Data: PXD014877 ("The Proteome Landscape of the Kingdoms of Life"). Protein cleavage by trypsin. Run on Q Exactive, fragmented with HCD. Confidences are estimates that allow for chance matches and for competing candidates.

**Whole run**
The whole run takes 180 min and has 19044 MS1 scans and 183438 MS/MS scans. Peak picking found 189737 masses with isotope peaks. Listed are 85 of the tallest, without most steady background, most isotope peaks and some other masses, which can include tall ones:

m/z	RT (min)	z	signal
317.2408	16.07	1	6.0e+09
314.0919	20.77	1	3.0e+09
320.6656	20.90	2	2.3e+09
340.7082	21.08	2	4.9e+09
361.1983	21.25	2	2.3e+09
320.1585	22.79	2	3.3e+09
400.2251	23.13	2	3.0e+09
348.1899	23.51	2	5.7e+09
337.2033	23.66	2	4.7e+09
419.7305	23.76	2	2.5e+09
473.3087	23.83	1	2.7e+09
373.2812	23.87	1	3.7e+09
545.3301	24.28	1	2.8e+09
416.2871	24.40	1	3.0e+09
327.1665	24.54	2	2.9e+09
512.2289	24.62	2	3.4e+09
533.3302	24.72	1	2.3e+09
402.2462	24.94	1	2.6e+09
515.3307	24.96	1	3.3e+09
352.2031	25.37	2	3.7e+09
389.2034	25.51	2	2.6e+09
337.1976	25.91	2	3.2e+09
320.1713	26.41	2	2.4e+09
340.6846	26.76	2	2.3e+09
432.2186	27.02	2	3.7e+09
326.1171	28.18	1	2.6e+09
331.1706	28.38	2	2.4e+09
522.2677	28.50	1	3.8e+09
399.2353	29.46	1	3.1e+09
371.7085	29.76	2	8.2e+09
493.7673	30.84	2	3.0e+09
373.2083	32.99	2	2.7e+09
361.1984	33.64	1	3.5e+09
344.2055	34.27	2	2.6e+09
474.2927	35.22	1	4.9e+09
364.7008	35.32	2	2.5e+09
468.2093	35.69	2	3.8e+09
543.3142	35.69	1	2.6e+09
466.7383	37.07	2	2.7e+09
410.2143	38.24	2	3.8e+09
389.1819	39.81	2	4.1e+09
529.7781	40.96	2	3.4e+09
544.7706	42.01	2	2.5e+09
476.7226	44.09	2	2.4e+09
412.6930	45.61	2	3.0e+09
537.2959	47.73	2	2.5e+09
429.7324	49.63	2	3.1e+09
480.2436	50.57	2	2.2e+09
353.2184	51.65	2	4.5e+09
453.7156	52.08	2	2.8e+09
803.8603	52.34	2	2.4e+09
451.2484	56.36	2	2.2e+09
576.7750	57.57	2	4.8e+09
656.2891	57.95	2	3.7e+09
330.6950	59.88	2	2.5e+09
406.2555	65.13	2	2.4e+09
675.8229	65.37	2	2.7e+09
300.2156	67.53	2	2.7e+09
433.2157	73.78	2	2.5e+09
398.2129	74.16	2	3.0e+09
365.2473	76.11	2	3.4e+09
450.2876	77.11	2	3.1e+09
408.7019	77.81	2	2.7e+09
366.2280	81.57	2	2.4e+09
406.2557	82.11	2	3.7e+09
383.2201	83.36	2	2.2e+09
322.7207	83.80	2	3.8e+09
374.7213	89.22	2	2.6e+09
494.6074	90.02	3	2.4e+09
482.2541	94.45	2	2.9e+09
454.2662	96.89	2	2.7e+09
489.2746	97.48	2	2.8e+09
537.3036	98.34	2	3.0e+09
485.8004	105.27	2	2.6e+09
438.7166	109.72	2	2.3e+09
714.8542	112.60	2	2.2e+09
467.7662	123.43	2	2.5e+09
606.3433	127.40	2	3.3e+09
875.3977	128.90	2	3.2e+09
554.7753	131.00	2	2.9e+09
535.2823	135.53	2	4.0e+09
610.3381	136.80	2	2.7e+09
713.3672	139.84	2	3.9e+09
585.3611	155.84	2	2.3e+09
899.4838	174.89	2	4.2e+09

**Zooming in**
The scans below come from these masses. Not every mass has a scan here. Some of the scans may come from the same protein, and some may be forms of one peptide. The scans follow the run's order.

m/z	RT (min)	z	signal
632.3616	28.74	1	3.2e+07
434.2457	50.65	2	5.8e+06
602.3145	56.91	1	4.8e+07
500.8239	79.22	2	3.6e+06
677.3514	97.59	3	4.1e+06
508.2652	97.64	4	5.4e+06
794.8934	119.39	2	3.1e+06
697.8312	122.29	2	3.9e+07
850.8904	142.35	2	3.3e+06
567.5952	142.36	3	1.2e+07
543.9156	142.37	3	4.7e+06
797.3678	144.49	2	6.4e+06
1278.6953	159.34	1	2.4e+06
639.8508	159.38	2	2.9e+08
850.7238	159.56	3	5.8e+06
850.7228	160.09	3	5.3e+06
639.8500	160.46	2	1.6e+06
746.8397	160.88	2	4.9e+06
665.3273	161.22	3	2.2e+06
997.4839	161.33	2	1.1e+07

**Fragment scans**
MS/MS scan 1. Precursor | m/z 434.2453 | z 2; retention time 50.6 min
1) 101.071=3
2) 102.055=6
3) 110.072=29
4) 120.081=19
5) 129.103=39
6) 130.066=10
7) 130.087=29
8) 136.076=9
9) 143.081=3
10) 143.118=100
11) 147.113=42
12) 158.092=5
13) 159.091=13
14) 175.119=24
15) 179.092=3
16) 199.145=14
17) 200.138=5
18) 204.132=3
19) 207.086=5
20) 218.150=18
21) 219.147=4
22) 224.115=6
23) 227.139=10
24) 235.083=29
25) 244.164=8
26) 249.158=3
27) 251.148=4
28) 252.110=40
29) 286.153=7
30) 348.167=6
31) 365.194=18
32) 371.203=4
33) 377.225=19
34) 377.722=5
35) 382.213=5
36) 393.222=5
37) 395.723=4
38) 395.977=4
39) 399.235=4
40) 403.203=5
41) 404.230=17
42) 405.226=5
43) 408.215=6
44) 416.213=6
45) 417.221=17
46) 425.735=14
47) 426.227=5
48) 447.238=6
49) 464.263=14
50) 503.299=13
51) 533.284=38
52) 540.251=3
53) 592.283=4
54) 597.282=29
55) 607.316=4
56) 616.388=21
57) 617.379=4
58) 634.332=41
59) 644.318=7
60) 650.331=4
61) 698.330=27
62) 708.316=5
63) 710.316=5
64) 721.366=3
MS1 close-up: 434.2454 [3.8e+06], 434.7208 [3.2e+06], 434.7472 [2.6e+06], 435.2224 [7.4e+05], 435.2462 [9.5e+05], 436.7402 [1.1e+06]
Top hit: NHLVWAK
Posterior probability: 0.99
Other contenders: none
Peak annotations: 110.072 is imm(H) | 129.103 is y1-H2O | 130.087 is y1-NH3 | 147.113 is y1 | 159.091 is imm(W) | 200.138 is y2-H2O | 218.150 is y2 | 224.115 is a2 | 235.083 is b2-NH3 | 252.110 is b2 | 348.167 is b3-NH3 | 365.194 is b3 | 377.225 is y6²⁺ | 404.230 is y3 | 425.735 is precursor-NH3²⁺ | 447.238 is b4-NH3 | 464.263 is b4 | 503.299 is y4 | 616.388 is y5

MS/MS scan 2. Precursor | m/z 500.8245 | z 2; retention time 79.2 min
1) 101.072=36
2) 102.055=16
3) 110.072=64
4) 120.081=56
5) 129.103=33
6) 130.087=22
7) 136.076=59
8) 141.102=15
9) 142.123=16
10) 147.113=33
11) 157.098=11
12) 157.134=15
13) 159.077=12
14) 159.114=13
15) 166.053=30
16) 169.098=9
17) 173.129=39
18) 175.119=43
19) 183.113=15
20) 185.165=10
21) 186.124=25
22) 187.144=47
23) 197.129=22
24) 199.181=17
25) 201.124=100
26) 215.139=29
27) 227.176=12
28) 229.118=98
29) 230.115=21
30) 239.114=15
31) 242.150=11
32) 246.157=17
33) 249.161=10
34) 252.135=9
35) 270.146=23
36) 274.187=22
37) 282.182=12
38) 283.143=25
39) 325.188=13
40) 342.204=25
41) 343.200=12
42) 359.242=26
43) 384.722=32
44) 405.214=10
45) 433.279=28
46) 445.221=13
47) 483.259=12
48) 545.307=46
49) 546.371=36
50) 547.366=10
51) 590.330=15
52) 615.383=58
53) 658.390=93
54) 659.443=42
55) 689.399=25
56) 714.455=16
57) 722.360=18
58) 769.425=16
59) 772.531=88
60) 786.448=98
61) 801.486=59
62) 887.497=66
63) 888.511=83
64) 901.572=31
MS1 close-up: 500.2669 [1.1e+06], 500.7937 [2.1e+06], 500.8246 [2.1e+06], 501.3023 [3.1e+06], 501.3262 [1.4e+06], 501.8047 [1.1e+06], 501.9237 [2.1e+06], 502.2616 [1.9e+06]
Top hit: VELLLK[Carbamidomethyl]TK
Posterior probability: 0.75
Other contenders: none
Peak annotations: 102.055 is imm(E) | 129.103 is y1-H2O | 130.087 is y1-NH3 | 147.113 is y1 | 201.124 is a2 | 229.118 is b2 | 342.204 is b3 | 433.279 is y3 | 659.443 is y5 | 772.531 is y6 | 901.572 is y7

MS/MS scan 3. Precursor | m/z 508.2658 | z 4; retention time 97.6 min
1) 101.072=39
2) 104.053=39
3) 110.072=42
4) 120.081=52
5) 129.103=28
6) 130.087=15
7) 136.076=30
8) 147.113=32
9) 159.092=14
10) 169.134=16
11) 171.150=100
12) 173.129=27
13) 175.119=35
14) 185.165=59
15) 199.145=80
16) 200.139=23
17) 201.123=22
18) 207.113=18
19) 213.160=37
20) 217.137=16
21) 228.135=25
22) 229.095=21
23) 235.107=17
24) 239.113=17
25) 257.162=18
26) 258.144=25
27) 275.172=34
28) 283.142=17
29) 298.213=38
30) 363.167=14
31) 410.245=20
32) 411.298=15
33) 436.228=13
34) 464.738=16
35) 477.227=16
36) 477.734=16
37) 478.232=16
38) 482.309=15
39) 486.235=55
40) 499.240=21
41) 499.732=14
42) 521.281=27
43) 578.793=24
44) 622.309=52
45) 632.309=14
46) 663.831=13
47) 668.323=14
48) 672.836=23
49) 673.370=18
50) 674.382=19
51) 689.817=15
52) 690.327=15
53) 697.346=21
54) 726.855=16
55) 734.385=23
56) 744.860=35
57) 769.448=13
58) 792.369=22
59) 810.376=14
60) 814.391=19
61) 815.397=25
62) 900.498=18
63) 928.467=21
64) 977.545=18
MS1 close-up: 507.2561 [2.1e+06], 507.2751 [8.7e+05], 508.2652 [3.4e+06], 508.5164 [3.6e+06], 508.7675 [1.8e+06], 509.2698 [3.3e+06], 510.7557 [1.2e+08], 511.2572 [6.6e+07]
Top hit: VVVLMGSTSDLGHC[Carbamidomethyl]EK[Carbamidomethyl]IK
Posterior probability: 0.65
Other contenders: VVVLMGSTSDLGHC[Carbamidomethyl]E[Carbamidomethyl]KIK [0.05]
The site of the modification is ambiguous.
Peak annotations (best match): 104.053 is imm(M) | 110.072 is imm(H) | 129.103 is y1-H2O | 130.087 is y1-NH3 | 147.113 is y1 | 171.150 is a2 | 199.145 is b2 | 298.213 is b3 | 411.298 is b4 | 436.228 is y6²⁺ | 464.738 is y7²⁺ | 521.281 is y8²⁺ | 578.793 is y9²⁺ | 622.309 is y10²⁺ | 663.831 is y11-H2O²⁺ | 672.836 is y11²⁺ | 734.385 is y5 | 744.860 is y13²⁺ | 810.376 is y14²⁺ | 928.467 is y7

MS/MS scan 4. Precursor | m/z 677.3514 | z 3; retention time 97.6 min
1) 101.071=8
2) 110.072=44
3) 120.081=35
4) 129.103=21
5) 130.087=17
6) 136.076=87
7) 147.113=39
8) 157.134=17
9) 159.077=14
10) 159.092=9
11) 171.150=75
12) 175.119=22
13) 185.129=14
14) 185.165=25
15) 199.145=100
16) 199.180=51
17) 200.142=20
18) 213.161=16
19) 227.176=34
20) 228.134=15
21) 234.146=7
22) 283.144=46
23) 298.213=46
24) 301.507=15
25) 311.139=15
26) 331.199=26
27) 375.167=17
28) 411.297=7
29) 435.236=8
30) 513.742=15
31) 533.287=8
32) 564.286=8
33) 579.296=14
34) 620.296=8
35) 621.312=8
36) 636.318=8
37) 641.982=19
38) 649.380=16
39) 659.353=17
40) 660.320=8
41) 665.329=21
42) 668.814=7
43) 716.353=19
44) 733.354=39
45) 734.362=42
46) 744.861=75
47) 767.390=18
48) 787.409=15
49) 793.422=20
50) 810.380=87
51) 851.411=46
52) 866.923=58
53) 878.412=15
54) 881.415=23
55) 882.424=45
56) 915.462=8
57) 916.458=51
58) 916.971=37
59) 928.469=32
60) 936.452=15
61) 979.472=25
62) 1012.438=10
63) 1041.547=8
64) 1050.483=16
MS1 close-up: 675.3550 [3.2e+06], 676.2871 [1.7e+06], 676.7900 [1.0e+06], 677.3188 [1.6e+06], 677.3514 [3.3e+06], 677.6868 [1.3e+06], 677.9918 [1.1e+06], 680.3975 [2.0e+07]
Top hit: VVVLMGSTSDLGHC[Carbamidomethyl]EK[Carbamidomethyl]IK
Posterior probability: 0.20
Other contenders: VVVLMGSTSDLGH[Carbamidomethyl]C[Carbamidomethyl]EKIK [0.15]
The site of the modification is ambiguous.
Peak annotations (best match): 110.072 is imm(H) | 129.103 is y1-H2O | 130.087 is y1-NH3 | 147.113 is y1 | 171.150 is a2 | 199.145 is b2 | 298.213 is b3 | 411.297 is b4 | 716.353 is y12²⁺ | 744.861 is y13²⁺ | 810.380 is y14²⁺ | 866.923 is y15²⁺ | 916.458 is y16²⁺ | 928.469 is y7 | 1041.547 is y8

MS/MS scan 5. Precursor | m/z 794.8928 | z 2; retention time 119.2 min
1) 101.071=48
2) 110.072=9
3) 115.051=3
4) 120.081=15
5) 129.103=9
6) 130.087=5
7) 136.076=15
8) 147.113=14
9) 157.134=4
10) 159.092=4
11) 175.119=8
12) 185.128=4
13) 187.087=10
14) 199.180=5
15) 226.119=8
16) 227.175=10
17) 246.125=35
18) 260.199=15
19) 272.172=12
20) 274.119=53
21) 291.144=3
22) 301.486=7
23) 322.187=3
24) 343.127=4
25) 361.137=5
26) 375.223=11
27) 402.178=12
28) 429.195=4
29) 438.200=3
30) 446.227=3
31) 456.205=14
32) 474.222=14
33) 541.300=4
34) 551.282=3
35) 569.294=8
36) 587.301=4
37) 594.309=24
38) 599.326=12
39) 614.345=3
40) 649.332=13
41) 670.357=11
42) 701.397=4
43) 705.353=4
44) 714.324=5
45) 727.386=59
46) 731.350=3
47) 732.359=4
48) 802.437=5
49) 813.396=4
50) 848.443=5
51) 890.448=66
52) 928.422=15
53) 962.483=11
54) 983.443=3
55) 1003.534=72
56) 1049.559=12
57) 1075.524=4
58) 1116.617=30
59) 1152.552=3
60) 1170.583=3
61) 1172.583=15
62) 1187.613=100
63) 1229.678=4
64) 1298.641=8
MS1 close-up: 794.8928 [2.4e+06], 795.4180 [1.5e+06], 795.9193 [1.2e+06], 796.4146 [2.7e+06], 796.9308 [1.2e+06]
Top hit: SWQPQNC[Carbamidomethyl]TLVDLK
Posterior probability: 0.99
Other contenders: none
Peak annotations: 101.071 is imm(Q) | 129.103 is y1-H2O | 130.087 is y1-NH3 | 147.113 is y1 | 159.092 is imm(W) | 246.125 is a2 | 260.199 is y2 | 274.119 is b2 | 375.223 is y3 | 402.178 is b3 | 594.309 is y10²⁺ | 649.332 is y11-H2O²⁺ | 714.324 is PQNC[Carbamidomethyl]TL internal | 1170.583 is y10-NH3 | 1187.613 is y10 | 1298.641 is y11-NH3

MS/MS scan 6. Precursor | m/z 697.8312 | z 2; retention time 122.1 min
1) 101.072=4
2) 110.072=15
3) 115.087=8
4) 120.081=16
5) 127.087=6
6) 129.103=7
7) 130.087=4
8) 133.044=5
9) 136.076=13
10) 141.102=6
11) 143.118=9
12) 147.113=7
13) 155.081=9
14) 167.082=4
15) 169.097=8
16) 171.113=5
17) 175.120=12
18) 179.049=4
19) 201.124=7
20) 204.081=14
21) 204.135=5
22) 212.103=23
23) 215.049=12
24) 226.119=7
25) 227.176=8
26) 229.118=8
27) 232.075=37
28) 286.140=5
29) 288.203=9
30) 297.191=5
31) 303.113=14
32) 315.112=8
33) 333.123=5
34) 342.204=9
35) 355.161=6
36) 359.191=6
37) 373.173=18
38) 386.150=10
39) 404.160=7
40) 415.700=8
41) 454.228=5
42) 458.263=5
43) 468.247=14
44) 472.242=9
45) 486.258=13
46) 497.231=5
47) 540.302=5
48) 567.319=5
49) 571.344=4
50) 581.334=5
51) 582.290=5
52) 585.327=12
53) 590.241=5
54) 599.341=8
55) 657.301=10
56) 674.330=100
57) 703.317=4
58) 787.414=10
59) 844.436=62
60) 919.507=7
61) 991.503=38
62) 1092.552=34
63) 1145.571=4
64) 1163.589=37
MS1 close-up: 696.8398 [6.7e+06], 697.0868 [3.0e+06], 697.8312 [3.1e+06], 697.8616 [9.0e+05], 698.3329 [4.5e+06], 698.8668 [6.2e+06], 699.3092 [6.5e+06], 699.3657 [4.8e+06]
Top hit: AC[Carbamidomethyl]ATFGIPC[Carbamidomethyl]ELR
Posterior probability: 0.99
Other contenders: none
Peak annotations: 120.081 is imm(F) | 133.044 is imm(C(cam)) | 143.118 is GI-CO internal | 171.113 is GI internal | 175.120 is y1 | 204.081 is a2 | 232.075 is b2 | 288.203 is y2 | 303.113 is b3 | 315.112 is C[Carbamidomethyl]AT-H2O internal | 333.123 is C[Carbamidomethyl]AT internal | 386.150 is b4-H2O | 404.160 is b4 | 590.241 is b6-H2O | 657.301 is y5-NH3 | 674.330 is y5 | 703.317 is b7-H2O | 787.414 is y6 | 844.436 is y7 | 991.503 is y8 | 1092.552 is y9 | 1145.571 is y10-H2O | 1163.589 is y10

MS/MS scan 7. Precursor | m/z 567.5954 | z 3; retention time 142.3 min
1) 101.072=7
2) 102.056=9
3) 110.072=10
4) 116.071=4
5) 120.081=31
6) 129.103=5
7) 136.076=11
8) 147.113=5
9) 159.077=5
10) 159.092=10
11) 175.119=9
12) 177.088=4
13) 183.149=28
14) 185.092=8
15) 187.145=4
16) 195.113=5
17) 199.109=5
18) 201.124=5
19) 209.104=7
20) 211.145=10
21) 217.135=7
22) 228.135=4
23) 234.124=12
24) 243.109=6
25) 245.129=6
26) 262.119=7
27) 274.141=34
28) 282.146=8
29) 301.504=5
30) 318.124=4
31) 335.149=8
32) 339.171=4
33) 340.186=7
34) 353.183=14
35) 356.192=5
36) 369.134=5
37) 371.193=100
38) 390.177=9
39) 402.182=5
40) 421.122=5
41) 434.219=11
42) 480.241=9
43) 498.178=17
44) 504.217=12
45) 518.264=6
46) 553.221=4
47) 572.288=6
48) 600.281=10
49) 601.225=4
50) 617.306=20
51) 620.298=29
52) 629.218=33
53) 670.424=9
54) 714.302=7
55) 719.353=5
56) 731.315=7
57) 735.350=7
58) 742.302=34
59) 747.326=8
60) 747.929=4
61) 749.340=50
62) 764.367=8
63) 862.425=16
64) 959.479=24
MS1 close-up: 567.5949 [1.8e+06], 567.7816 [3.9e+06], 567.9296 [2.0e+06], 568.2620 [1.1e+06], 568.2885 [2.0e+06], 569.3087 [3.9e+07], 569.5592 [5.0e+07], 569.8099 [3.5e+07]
Top hit: AHC[Carbamidomethyl]EMIPIEWVC[Carbamidomethyl]R
Posterior probability: 0.99
Other contenders: none
Peak annotations: 102.056 is imm(E) | 110.072 is imm(H) | 159.092 is imm(W) | 175.119 is y1 | 209.104 is b2 | 318.124 is y2-NH3 | 335.149 is y2 | 340.186 is PIE internal | 369.134 is b3 | 421.122 is C[Carbamidomethyl]EM internal | 434.219 is y3 | 480.241 is y7²⁺ | 498.178 is b4 | 601.225 is a5 | 620.298 is y4 | 629.218 is b5 | 714.302 is a6 | 742.302 is b6 | 749.340 is y5 | 862.425 is y6 | 959.479 is y7

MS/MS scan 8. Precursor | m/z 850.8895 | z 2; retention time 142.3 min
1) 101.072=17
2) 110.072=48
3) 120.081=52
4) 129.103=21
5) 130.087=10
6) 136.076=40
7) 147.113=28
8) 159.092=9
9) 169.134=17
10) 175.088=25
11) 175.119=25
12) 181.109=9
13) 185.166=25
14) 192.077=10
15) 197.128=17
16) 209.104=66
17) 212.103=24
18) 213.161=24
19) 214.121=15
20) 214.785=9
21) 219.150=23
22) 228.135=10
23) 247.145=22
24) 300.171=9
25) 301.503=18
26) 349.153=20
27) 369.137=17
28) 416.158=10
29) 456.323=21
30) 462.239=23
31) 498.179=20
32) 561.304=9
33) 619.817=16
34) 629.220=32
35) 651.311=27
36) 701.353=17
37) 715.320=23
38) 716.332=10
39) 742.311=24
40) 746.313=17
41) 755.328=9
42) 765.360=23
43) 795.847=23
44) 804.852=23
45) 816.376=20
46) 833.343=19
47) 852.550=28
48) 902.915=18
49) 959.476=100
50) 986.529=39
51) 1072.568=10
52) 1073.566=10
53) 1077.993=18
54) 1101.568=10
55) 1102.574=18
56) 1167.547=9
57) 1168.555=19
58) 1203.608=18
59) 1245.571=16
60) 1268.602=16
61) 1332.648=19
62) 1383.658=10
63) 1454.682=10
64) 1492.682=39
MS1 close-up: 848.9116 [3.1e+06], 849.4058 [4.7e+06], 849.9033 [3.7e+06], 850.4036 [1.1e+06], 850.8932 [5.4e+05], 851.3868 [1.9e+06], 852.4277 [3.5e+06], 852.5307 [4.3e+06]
Same neutral mass as scan 7, at another charge and at about the same time. Recurring here: that scan's b2, b3, b4, b5, b6, y1 and y7.
Top hit: AHC[Carbamidomethyl]EMIPIEWVC[Carbamidomethyl]R
Posterior probability: 0.99
Other contenders: none
Peak annotations: 110.072 is imm(H) | 159.092 is imm(W) | 175.119 is y1 | 181.109 is a2 | 209.104 is b2 | 369.137 is b3 | 498.179 is b4 | 629.220 is b5 | 742.311 is b6 | 959.476 is y7 | 1072.568 is y8 | 1073.566 is y8 M+1 | 1203.608 is y9 | 1332.648 is y10 | 1492.682 is y11

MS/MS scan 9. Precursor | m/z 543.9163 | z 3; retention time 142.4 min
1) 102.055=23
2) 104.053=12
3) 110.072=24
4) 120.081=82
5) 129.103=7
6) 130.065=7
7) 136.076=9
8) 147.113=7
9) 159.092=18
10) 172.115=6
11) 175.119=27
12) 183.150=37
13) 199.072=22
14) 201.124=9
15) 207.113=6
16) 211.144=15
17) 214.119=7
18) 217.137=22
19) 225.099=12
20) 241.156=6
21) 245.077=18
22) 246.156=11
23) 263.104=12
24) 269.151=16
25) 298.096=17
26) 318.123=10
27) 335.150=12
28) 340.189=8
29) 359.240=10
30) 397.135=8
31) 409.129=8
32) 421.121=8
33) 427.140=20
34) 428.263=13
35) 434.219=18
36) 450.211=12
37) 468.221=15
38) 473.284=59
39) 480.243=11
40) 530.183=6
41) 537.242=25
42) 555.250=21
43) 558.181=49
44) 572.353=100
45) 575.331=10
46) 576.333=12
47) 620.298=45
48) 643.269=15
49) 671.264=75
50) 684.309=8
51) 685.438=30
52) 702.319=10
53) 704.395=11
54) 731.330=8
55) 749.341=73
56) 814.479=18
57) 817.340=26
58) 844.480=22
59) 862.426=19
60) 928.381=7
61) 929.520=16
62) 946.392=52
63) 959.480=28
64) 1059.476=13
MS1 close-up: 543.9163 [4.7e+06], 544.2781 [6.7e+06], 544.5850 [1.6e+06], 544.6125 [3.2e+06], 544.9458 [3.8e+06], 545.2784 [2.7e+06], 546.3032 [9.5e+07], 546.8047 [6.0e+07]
Against scan 7, this peptide measures about 71.04 Da lighter. The two peak together, so the shorter may have broken off the longer in the ion source. The peaks in common include that scan's y1, y2, y3, y4, y5, y6, y7 and y7²⁺. Shifted by that mass: that scan's b3 to 298.096 (b2 here), b4 to 427.140 (b3 here), b5 to 558.181 (b4 here), b6 to 671.264 (b5 here).
Top hit: HC[Carbamidomethyl]EMIPIEWVC[Carbamidomethyl]R
Posterior probability: 0.99
Other contenders: none
Peak annotations: 102.055 is imm(E) | 104.053 is imm(M) | 110.072 is imm(H) | 159.092 is imm(W) | 175.119 is y1 | 298.096 is b2 | 318.123 is y2-NH3 | 335.150 is y2 | 340.189 is PIE internal | 409.129 is b3-H2O | 421.121 is C[Carbamidomethyl]EM internal | 427.140 is b3 | 434.219 is y3 | 480.243 is y7²⁺ | 530.183 is a4 | 558.181 is b4 | 620.298 is y4 | 643.269 is a5 | 671.264 is b5 | 731.330 is y5-H2O | 749.341 is y5 | 862.426 is y6 | 959.480 is y7

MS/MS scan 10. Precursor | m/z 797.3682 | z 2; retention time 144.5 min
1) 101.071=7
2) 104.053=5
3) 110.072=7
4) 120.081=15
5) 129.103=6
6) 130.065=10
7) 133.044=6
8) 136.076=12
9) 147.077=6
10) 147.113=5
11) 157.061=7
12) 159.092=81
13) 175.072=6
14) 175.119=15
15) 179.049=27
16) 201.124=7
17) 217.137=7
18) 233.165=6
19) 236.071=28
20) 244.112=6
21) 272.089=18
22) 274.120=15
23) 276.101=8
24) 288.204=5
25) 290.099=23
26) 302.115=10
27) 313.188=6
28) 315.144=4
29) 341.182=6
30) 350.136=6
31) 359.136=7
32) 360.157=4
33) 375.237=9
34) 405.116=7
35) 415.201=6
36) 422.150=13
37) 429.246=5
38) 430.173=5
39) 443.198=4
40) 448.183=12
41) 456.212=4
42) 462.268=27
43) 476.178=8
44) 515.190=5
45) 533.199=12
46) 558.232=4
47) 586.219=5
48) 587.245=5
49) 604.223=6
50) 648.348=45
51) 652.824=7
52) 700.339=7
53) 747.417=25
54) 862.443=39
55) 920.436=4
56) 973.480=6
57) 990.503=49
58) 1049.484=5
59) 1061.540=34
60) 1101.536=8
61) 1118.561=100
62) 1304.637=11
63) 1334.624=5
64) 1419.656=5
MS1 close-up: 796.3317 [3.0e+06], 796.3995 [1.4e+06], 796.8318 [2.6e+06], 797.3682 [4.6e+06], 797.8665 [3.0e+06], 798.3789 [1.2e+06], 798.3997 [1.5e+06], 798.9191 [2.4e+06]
Top hit: SSDWGAQDVWSSLR
Posterior probability: 0.99
Other contenders: none
Peak annotations: 101.071 is imm(Q) | 147.077 is a2 | 157.061 is b2-H2O | 159.092 is imm(W) | 175.072 is b2 | 175.119 is y1 | 201.124 is SL internal | 272.089 is b3-H2O | 274.120 is WS internal | 288.204 is y2 | 290.099 is b3 | 302.115 is DW internal | 315.144 is WGA internal | 359.136 is DWG internal | 375.237 is y3 | 430.173 is DWGA internal | 448.183 is a4 | 462.268 is y4 | 476.178 is b4 | 515.190 is b5-H2O | 533.199 is b5 | 648.348 is y5 | 652.824 is y11²⁺ | 747.417 is y6 | 862.443 is y7 | 973.480 is y8-NH3 | 990.503 is y8 | 1061.540 is y9 | 1101.536 is y10-NH3 | 1118.561 is y10 | 1304.637 is y11 | 1419.656 is y12

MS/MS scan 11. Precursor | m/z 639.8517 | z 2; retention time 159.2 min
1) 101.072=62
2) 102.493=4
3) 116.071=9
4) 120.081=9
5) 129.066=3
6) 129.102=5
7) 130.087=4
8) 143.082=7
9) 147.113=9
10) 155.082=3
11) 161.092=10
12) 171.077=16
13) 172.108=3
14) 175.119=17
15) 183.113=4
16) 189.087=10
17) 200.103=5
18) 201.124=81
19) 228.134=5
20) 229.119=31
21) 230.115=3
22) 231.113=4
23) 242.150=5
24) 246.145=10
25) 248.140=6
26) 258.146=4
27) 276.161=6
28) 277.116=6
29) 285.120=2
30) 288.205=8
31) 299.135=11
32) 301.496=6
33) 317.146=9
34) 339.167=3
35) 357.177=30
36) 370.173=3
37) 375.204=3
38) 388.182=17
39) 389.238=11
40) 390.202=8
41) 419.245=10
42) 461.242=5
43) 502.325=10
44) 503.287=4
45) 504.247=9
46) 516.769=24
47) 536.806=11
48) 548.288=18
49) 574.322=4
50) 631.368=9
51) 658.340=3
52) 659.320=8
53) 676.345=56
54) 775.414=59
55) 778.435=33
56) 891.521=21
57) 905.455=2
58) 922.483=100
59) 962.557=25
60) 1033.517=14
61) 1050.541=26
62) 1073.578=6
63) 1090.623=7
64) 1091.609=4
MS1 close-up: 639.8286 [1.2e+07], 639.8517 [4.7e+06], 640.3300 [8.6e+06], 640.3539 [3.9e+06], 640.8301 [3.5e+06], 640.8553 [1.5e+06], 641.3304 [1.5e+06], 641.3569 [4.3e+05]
Top hit: STQAIFEILEK
Posterior probability: 0.99
Other contenders: none
Peak annotations: 101.072 is imm(Q) | 120.081 is imm(F) | 129.102 is y1-H2O | 130.087 is y1-NH3 | 147.113 is y1 | 161.092 is a2 | 171.077 is b2-H2O | 189.087 is b2 | 258.146 is y2-H2O | 299.135 is b3-H2O | 317.146 is b3 | 370.173 is b4-H2O | 388.182 is b4 | 389.238 is y3 | 390.202 is IFE internal | 461.242 is AIFE internal | 502.325 is y4 | 503.287 is IFEI internal | 536.806 is y9-H2O²⁺ | 631.368 is y5 | 778.435 is y6 | 891.521 is y7 | 962.557 is y8 | 1090.623 is y9

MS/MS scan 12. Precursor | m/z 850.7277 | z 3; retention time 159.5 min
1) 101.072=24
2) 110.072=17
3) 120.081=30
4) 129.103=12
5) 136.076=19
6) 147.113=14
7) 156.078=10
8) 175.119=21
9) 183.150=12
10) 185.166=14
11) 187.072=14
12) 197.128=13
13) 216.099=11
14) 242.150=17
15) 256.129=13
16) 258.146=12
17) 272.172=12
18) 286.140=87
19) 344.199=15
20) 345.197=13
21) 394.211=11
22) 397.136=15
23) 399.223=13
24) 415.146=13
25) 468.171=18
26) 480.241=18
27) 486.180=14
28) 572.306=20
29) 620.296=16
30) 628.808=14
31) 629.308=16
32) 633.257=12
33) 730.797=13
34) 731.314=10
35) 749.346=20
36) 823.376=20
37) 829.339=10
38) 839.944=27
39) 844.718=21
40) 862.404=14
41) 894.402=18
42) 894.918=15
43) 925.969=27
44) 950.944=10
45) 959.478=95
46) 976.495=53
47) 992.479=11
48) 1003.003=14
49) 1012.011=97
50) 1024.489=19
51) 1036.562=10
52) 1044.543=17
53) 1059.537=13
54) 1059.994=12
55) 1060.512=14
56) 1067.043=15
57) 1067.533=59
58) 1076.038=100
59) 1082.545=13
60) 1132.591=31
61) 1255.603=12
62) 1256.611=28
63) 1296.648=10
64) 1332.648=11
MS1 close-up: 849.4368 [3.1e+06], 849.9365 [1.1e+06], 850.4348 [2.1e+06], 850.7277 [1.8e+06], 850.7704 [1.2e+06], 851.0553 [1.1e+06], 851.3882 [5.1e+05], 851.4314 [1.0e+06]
Relative to scan 7, the neutral mass is about 849.40 Da heavier. Recurring here: that scan's y1, y4, y5, y7 and y7²⁺.
Top hit: QSDTAFIAAHC[Carbamidomethyl]EM[Oxidation]IPIEWVC[Carbamidomethyl]R
Posterior probability: 0.99
Other contenders: none
Peak annotations: 101.072 is a1 | 110.072 is imm(H) | 120.081 is imm(F) | 175.119 is y1 | 216.099 is b2 | 415.146 is b4-NH3 | 480.241 is y7²⁺ | 486.180 is b5-NH3 | 620.296 is y4 | 633.257 is b6-NH3 | 730.797 is b13-H2O²⁺ | 749.346 is y5 | 823.376 is y12²⁺ | 844.718 is precursor-H2O³⁺ | 862.404 is y14-CH4SO²⁺ | 894.402 is y14²⁺ | 950.944 is y15²⁺ | 959.478 is y7 | 992.479 is y16-CH4SO²⁺ | 1024.489 is y16²⁺ | 1059.994 is y17²⁺

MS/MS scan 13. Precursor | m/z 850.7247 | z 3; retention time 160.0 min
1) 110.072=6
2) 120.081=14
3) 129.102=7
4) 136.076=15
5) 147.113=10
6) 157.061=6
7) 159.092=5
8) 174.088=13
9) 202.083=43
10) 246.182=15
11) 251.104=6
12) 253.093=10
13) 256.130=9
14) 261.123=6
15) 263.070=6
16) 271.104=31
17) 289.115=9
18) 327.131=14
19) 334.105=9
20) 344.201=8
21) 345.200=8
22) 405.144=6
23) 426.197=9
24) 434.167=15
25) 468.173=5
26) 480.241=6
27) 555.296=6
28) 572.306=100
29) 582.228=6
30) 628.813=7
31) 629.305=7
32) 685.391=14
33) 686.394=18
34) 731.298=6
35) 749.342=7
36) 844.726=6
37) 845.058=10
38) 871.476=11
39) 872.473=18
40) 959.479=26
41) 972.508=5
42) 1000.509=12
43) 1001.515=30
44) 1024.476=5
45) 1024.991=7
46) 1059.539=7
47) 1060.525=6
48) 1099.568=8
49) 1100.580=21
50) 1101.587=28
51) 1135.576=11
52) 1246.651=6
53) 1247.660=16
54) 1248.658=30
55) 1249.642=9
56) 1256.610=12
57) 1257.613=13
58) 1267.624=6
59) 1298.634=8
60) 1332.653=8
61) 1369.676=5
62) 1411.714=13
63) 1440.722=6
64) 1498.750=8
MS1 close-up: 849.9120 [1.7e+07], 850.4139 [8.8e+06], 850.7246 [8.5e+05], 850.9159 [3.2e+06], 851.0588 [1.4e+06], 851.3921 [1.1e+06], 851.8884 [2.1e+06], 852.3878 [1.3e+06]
Same precursor as scan 12. Shared peaks include scan 12's y5, y7, y7²⁺ and y16²⁺.
Top hit: QSDTAFIAAHC[Carbamidomethyl]EM[Oxidation]IPIEWVC[Carbamidomethyl]R
Posterior probability: 0.60
Other contenders: none
Peak annotations: 110.072 is imm(H) | 120.081 is imm(F) | 159.092 is imm(W) | 480.241 is y7²⁺ | 731.298 is b13-NH3²⁺ | 749.342 is y5 | 844.726 is precursor-H2O³⁺ | 845.058 is precursor-NH3³⁺ | 959.479 is y7 | 1024.476 is y16²⁺

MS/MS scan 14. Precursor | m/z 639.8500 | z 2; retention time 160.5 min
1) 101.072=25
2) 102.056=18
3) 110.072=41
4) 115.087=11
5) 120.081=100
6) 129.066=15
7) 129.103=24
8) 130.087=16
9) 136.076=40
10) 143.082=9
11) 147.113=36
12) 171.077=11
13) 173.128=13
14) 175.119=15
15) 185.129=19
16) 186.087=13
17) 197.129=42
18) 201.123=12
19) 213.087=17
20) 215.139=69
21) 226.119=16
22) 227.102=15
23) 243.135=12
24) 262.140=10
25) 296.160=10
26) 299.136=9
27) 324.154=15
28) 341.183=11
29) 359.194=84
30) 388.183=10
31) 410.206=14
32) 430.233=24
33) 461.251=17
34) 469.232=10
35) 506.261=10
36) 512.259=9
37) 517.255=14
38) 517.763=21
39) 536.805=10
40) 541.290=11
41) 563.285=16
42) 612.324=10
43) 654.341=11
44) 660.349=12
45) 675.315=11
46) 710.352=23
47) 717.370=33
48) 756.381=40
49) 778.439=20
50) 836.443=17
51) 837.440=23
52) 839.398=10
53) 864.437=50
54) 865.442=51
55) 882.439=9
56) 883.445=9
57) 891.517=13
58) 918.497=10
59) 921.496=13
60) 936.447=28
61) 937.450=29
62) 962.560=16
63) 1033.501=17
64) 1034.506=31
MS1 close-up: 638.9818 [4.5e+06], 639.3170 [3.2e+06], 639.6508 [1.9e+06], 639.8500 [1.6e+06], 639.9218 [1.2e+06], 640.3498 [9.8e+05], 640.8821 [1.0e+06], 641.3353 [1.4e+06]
Same precursor as scan 11. Shared peaks include scan 11's b4, y1, y6, y7 and y8.
Top hit: STQAIFEILEK
Posterior probability: 0.90
Other contenders: none
Peak annotations: 101.072 is imm(Q) | 102.056 is imm(E) | 120.081 is imm(F) | 129.103 is y1-H2O | 130.087 is y1-NH3 | 147.113 is y1 | 171.077 is b2-H2O | 299.136 is b3-H2O | 388.183 is b4 | 536.805 is y9-H2O²⁺ | 778.439 is y6 | 891.517 is y7 | 962.560 is y8
Another precursor seems to contribute: EIANLHGFPPEFGFPDK/3 at m/z 638.98, with 243.135 is b2 | 262.140 is y2 | 359.194 is y3 | 506.261 is y4 | 563.285 is y5 | 710.352 is y6 | 839.398 is y7 | 936.447 is y8 | 1033.501 is y9

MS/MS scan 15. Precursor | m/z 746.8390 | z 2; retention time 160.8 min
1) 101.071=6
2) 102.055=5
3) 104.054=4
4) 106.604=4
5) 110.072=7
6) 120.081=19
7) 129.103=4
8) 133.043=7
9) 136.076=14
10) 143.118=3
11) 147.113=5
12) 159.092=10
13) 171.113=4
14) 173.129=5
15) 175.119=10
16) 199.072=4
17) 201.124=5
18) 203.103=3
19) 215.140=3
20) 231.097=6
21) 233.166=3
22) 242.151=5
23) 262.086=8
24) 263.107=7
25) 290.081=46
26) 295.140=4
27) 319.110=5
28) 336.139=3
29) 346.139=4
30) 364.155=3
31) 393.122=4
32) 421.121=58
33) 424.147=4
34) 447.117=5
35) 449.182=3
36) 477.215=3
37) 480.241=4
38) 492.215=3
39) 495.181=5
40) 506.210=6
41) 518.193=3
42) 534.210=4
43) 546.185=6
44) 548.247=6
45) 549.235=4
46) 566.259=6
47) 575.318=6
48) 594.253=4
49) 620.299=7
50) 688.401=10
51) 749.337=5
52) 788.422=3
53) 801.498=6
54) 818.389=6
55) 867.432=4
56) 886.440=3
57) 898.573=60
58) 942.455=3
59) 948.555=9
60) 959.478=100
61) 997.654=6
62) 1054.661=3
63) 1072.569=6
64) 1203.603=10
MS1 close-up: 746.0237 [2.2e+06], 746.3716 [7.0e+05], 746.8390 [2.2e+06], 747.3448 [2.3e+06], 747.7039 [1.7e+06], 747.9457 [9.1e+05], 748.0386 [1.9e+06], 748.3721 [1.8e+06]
Against scan 9, the neutral mass is about 137.06 Da lighter. Recurring here: scan 9's y1, y4, y5, y7 and y7²⁺. Shifted by that mass: that scan's b3 to 290.081 (b2 here), b4 to 421.121 (b3 here), b5 to 534.210 (b4 here).
Top hit: C[Carbamidomethyl]EMIPIEWVC[Carbamidomethyl]R
Posterior probability: 0.99
Other contenders: none
Peak annotations: 102.055 is imm(E) | 104.054 is imm(M) | 133.043 is a1 | 159.092 is imm(W) | 175.119 is y1 | 262.086 is a2 | 290.081 is b2 | 393.122 is a3 | 421.121 is b3 | 480.241 is y7²⁺ | 506.210 is a4 | 534.210 is b4 | 620.299 is y4 | 749.337 is y5 | 942.455 is y7-NH3 | 959.478 is y7 | 1072.569 is y8 | 1203.603 is y9

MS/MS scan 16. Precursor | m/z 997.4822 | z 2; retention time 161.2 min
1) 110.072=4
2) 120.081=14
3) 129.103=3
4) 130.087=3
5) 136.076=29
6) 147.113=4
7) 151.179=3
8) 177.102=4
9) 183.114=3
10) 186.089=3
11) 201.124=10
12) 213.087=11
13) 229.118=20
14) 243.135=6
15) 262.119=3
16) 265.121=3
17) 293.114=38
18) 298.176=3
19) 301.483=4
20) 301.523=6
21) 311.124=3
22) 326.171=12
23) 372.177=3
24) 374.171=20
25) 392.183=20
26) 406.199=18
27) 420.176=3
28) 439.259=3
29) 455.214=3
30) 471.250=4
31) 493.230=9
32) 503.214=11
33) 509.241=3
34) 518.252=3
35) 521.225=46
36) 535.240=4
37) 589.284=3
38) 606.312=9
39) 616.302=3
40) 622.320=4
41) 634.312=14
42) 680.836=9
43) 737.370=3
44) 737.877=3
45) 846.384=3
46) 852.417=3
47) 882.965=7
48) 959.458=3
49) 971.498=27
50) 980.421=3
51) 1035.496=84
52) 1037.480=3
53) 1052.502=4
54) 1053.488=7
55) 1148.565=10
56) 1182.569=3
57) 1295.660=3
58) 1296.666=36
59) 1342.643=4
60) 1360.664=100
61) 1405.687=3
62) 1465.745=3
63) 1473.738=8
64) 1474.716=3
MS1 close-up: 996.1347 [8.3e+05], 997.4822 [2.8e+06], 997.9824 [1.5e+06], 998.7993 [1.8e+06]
Top hit: EVYELPDIPGC[Carbamidomethyl]VLM[Oxidation]QSK
Posterior probability: 0.99
Other contenders: none
Peak annotations: 129.103 is y1-H2O | 130.087 is y1-NH3 | 136.076 is imm(Y) | 147.113 is y1 | 201.124 is a2 | 213.087 is PD internal | 229.118 is b2 | 243.135 is EL internal | 293.114 is YE internal | 326.171 is LPD internal | 374.171 is b3-H2O | 392.183 is b3 | 406.199 is YEL internal | 439.259 is LPDI internal | 455.214 is ELPD internal | 493.230 is a4 | 503.214 is b4-H2O | 509.241 is y4 | 518.252 is y9²⁺ | 521.225 is b4 | 606.312 is a5 | 616.302 is b5-H2O | 622.320 is y5 | 634.312 is b5 | 680.836 is y12²⁺ | 737.370 is y13²⁺ | 737.877 is y13²⁺ M+1 | 846.384 is b7 | 959.458 is b8 | 971.498 is y9-CH4SO | 1035.496 is y9 | 1148.565 is y10 | 1296.666 is y12-CH4SO | 1342.643 is y12-H2O | 1360.664 is y12 | 1473.738 is y13

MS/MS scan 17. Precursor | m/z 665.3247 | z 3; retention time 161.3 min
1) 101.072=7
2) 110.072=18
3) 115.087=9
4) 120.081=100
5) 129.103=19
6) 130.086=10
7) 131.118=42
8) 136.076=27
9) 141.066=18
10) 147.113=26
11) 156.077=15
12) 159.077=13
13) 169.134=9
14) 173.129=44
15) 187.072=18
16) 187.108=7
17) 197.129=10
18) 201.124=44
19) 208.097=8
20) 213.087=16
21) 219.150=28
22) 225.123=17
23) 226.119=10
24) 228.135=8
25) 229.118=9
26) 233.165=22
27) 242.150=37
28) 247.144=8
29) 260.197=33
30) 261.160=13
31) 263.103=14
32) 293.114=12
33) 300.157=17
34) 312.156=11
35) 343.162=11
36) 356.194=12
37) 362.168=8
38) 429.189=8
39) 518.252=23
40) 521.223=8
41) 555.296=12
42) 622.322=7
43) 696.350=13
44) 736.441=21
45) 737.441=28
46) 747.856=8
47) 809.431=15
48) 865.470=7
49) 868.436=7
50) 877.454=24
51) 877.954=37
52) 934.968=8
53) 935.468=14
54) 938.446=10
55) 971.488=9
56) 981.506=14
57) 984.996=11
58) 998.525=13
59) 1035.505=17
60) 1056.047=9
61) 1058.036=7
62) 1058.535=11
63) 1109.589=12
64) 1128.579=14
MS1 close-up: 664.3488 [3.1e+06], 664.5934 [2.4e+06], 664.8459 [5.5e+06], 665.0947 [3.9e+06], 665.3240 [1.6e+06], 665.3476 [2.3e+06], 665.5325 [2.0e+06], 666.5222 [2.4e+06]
The same neutral mass as scan 16, at another charge and at about the same time. The peaks in common include scan 16's b2, b4, y1, y5, y9 and y9²⁺.
Top hit: EVYELPDIPGC[Carbamidomethyl]VLM[Oxidation]QSK
Posterior probability: 0.90
Other contenders: none
Peak annotations: 101.072 is imm(Q) | 129.103 is y1-H2O | 130.086 is y1-NH3 | 136.076 is imm(Y) | 147.113 is y1 | 201.124 is a2 | 229.118 is b2 | 518.252 is y9²⁺ | 521.223 is b4 | 622.322 is y5 | 938.446 is y8 | 1035.505 is y9

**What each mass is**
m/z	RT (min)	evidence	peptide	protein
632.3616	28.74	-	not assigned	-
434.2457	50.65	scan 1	NHLVWAK	AIRC (or a close relative)
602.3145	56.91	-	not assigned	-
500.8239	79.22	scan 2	VELLLK[Carbamidomethyl]TK (uncertain)	AIRC, if the peptide is right
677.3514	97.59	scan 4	VVVLMGSTSDLGHC[Carbamidomethyl]EK[Carbamidomethyl]IK (only a guess)	AIRC (or a close relative), if the peptide is right
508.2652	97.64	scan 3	VVVLMGSTSDLGHC[Carbamidomethyl]EK[Carbamidomethyl]IK (uncertain)	AIRC (or a close relative), if the peptide is right
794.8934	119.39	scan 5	SWQPQNC[Carbamidomethyl]TLVDLK	AIRC
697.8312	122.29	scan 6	AC[Carbamidomethyl]ATFGIPC[Carbamidomethyl]ELR	AIRC
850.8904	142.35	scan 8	AHC[Carbamidomethyl]EMIPIEWVC[Carbamidomethyl]R	AIRC
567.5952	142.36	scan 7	AHC[Carbamidomethyl]EMIPIEWVC[Carbamidomethyl]R	AIRC
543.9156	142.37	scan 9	HC[Carbamidomethyl]EMIPIEWVC[Carbamidomethyl]R	AIRC
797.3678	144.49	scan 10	SSDWGAQDVWSSLR	AIRC
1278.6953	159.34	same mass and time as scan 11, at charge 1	STQAIFEILEK	AIRC
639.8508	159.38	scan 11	STQAIFEILEK	AIRC
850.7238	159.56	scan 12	QSDTAFIAAHC[Carbamidomethyl]EM[Oxidation]IPIEWVC[Carbamidomethyl]R	AIRC
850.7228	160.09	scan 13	QSDTAFIAAHC[Carbamidomethyl]EM[Oxidation]IPIEWVC[Carbamidomethyl]R (uncertain)	AIRC, if the peptide is right
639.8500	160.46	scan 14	STQAIFEILEK	AIRC
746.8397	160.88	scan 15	C[Carbamidomethyl]EMIPIEWVC[Carbamidomethyl]R	AIRC (or a close relative)
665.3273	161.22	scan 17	EVYELPDIPGC[Carbamidomethyl]VLM[Oxidation]QSK	AIRC
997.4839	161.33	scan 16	EVYELPDIPGC[Carbamidomethyl]VLM[Oxidation]QSK	AIRC

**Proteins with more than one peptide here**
- Scans 1, 5, 6, 7, 8, 9, 10, 11, 12, 14, 15, 16 and 17: 10 peptides of Multifunctional protein ADE2 (AIRC, P38024). These scans cover residues 21-37, 82-102, 169-192, 288-299, 355-368 and 396-402 of its 426 residues. 2 of the peptides could also come from a close relative. Scans 2, 3, 4 and 13 may belong here too.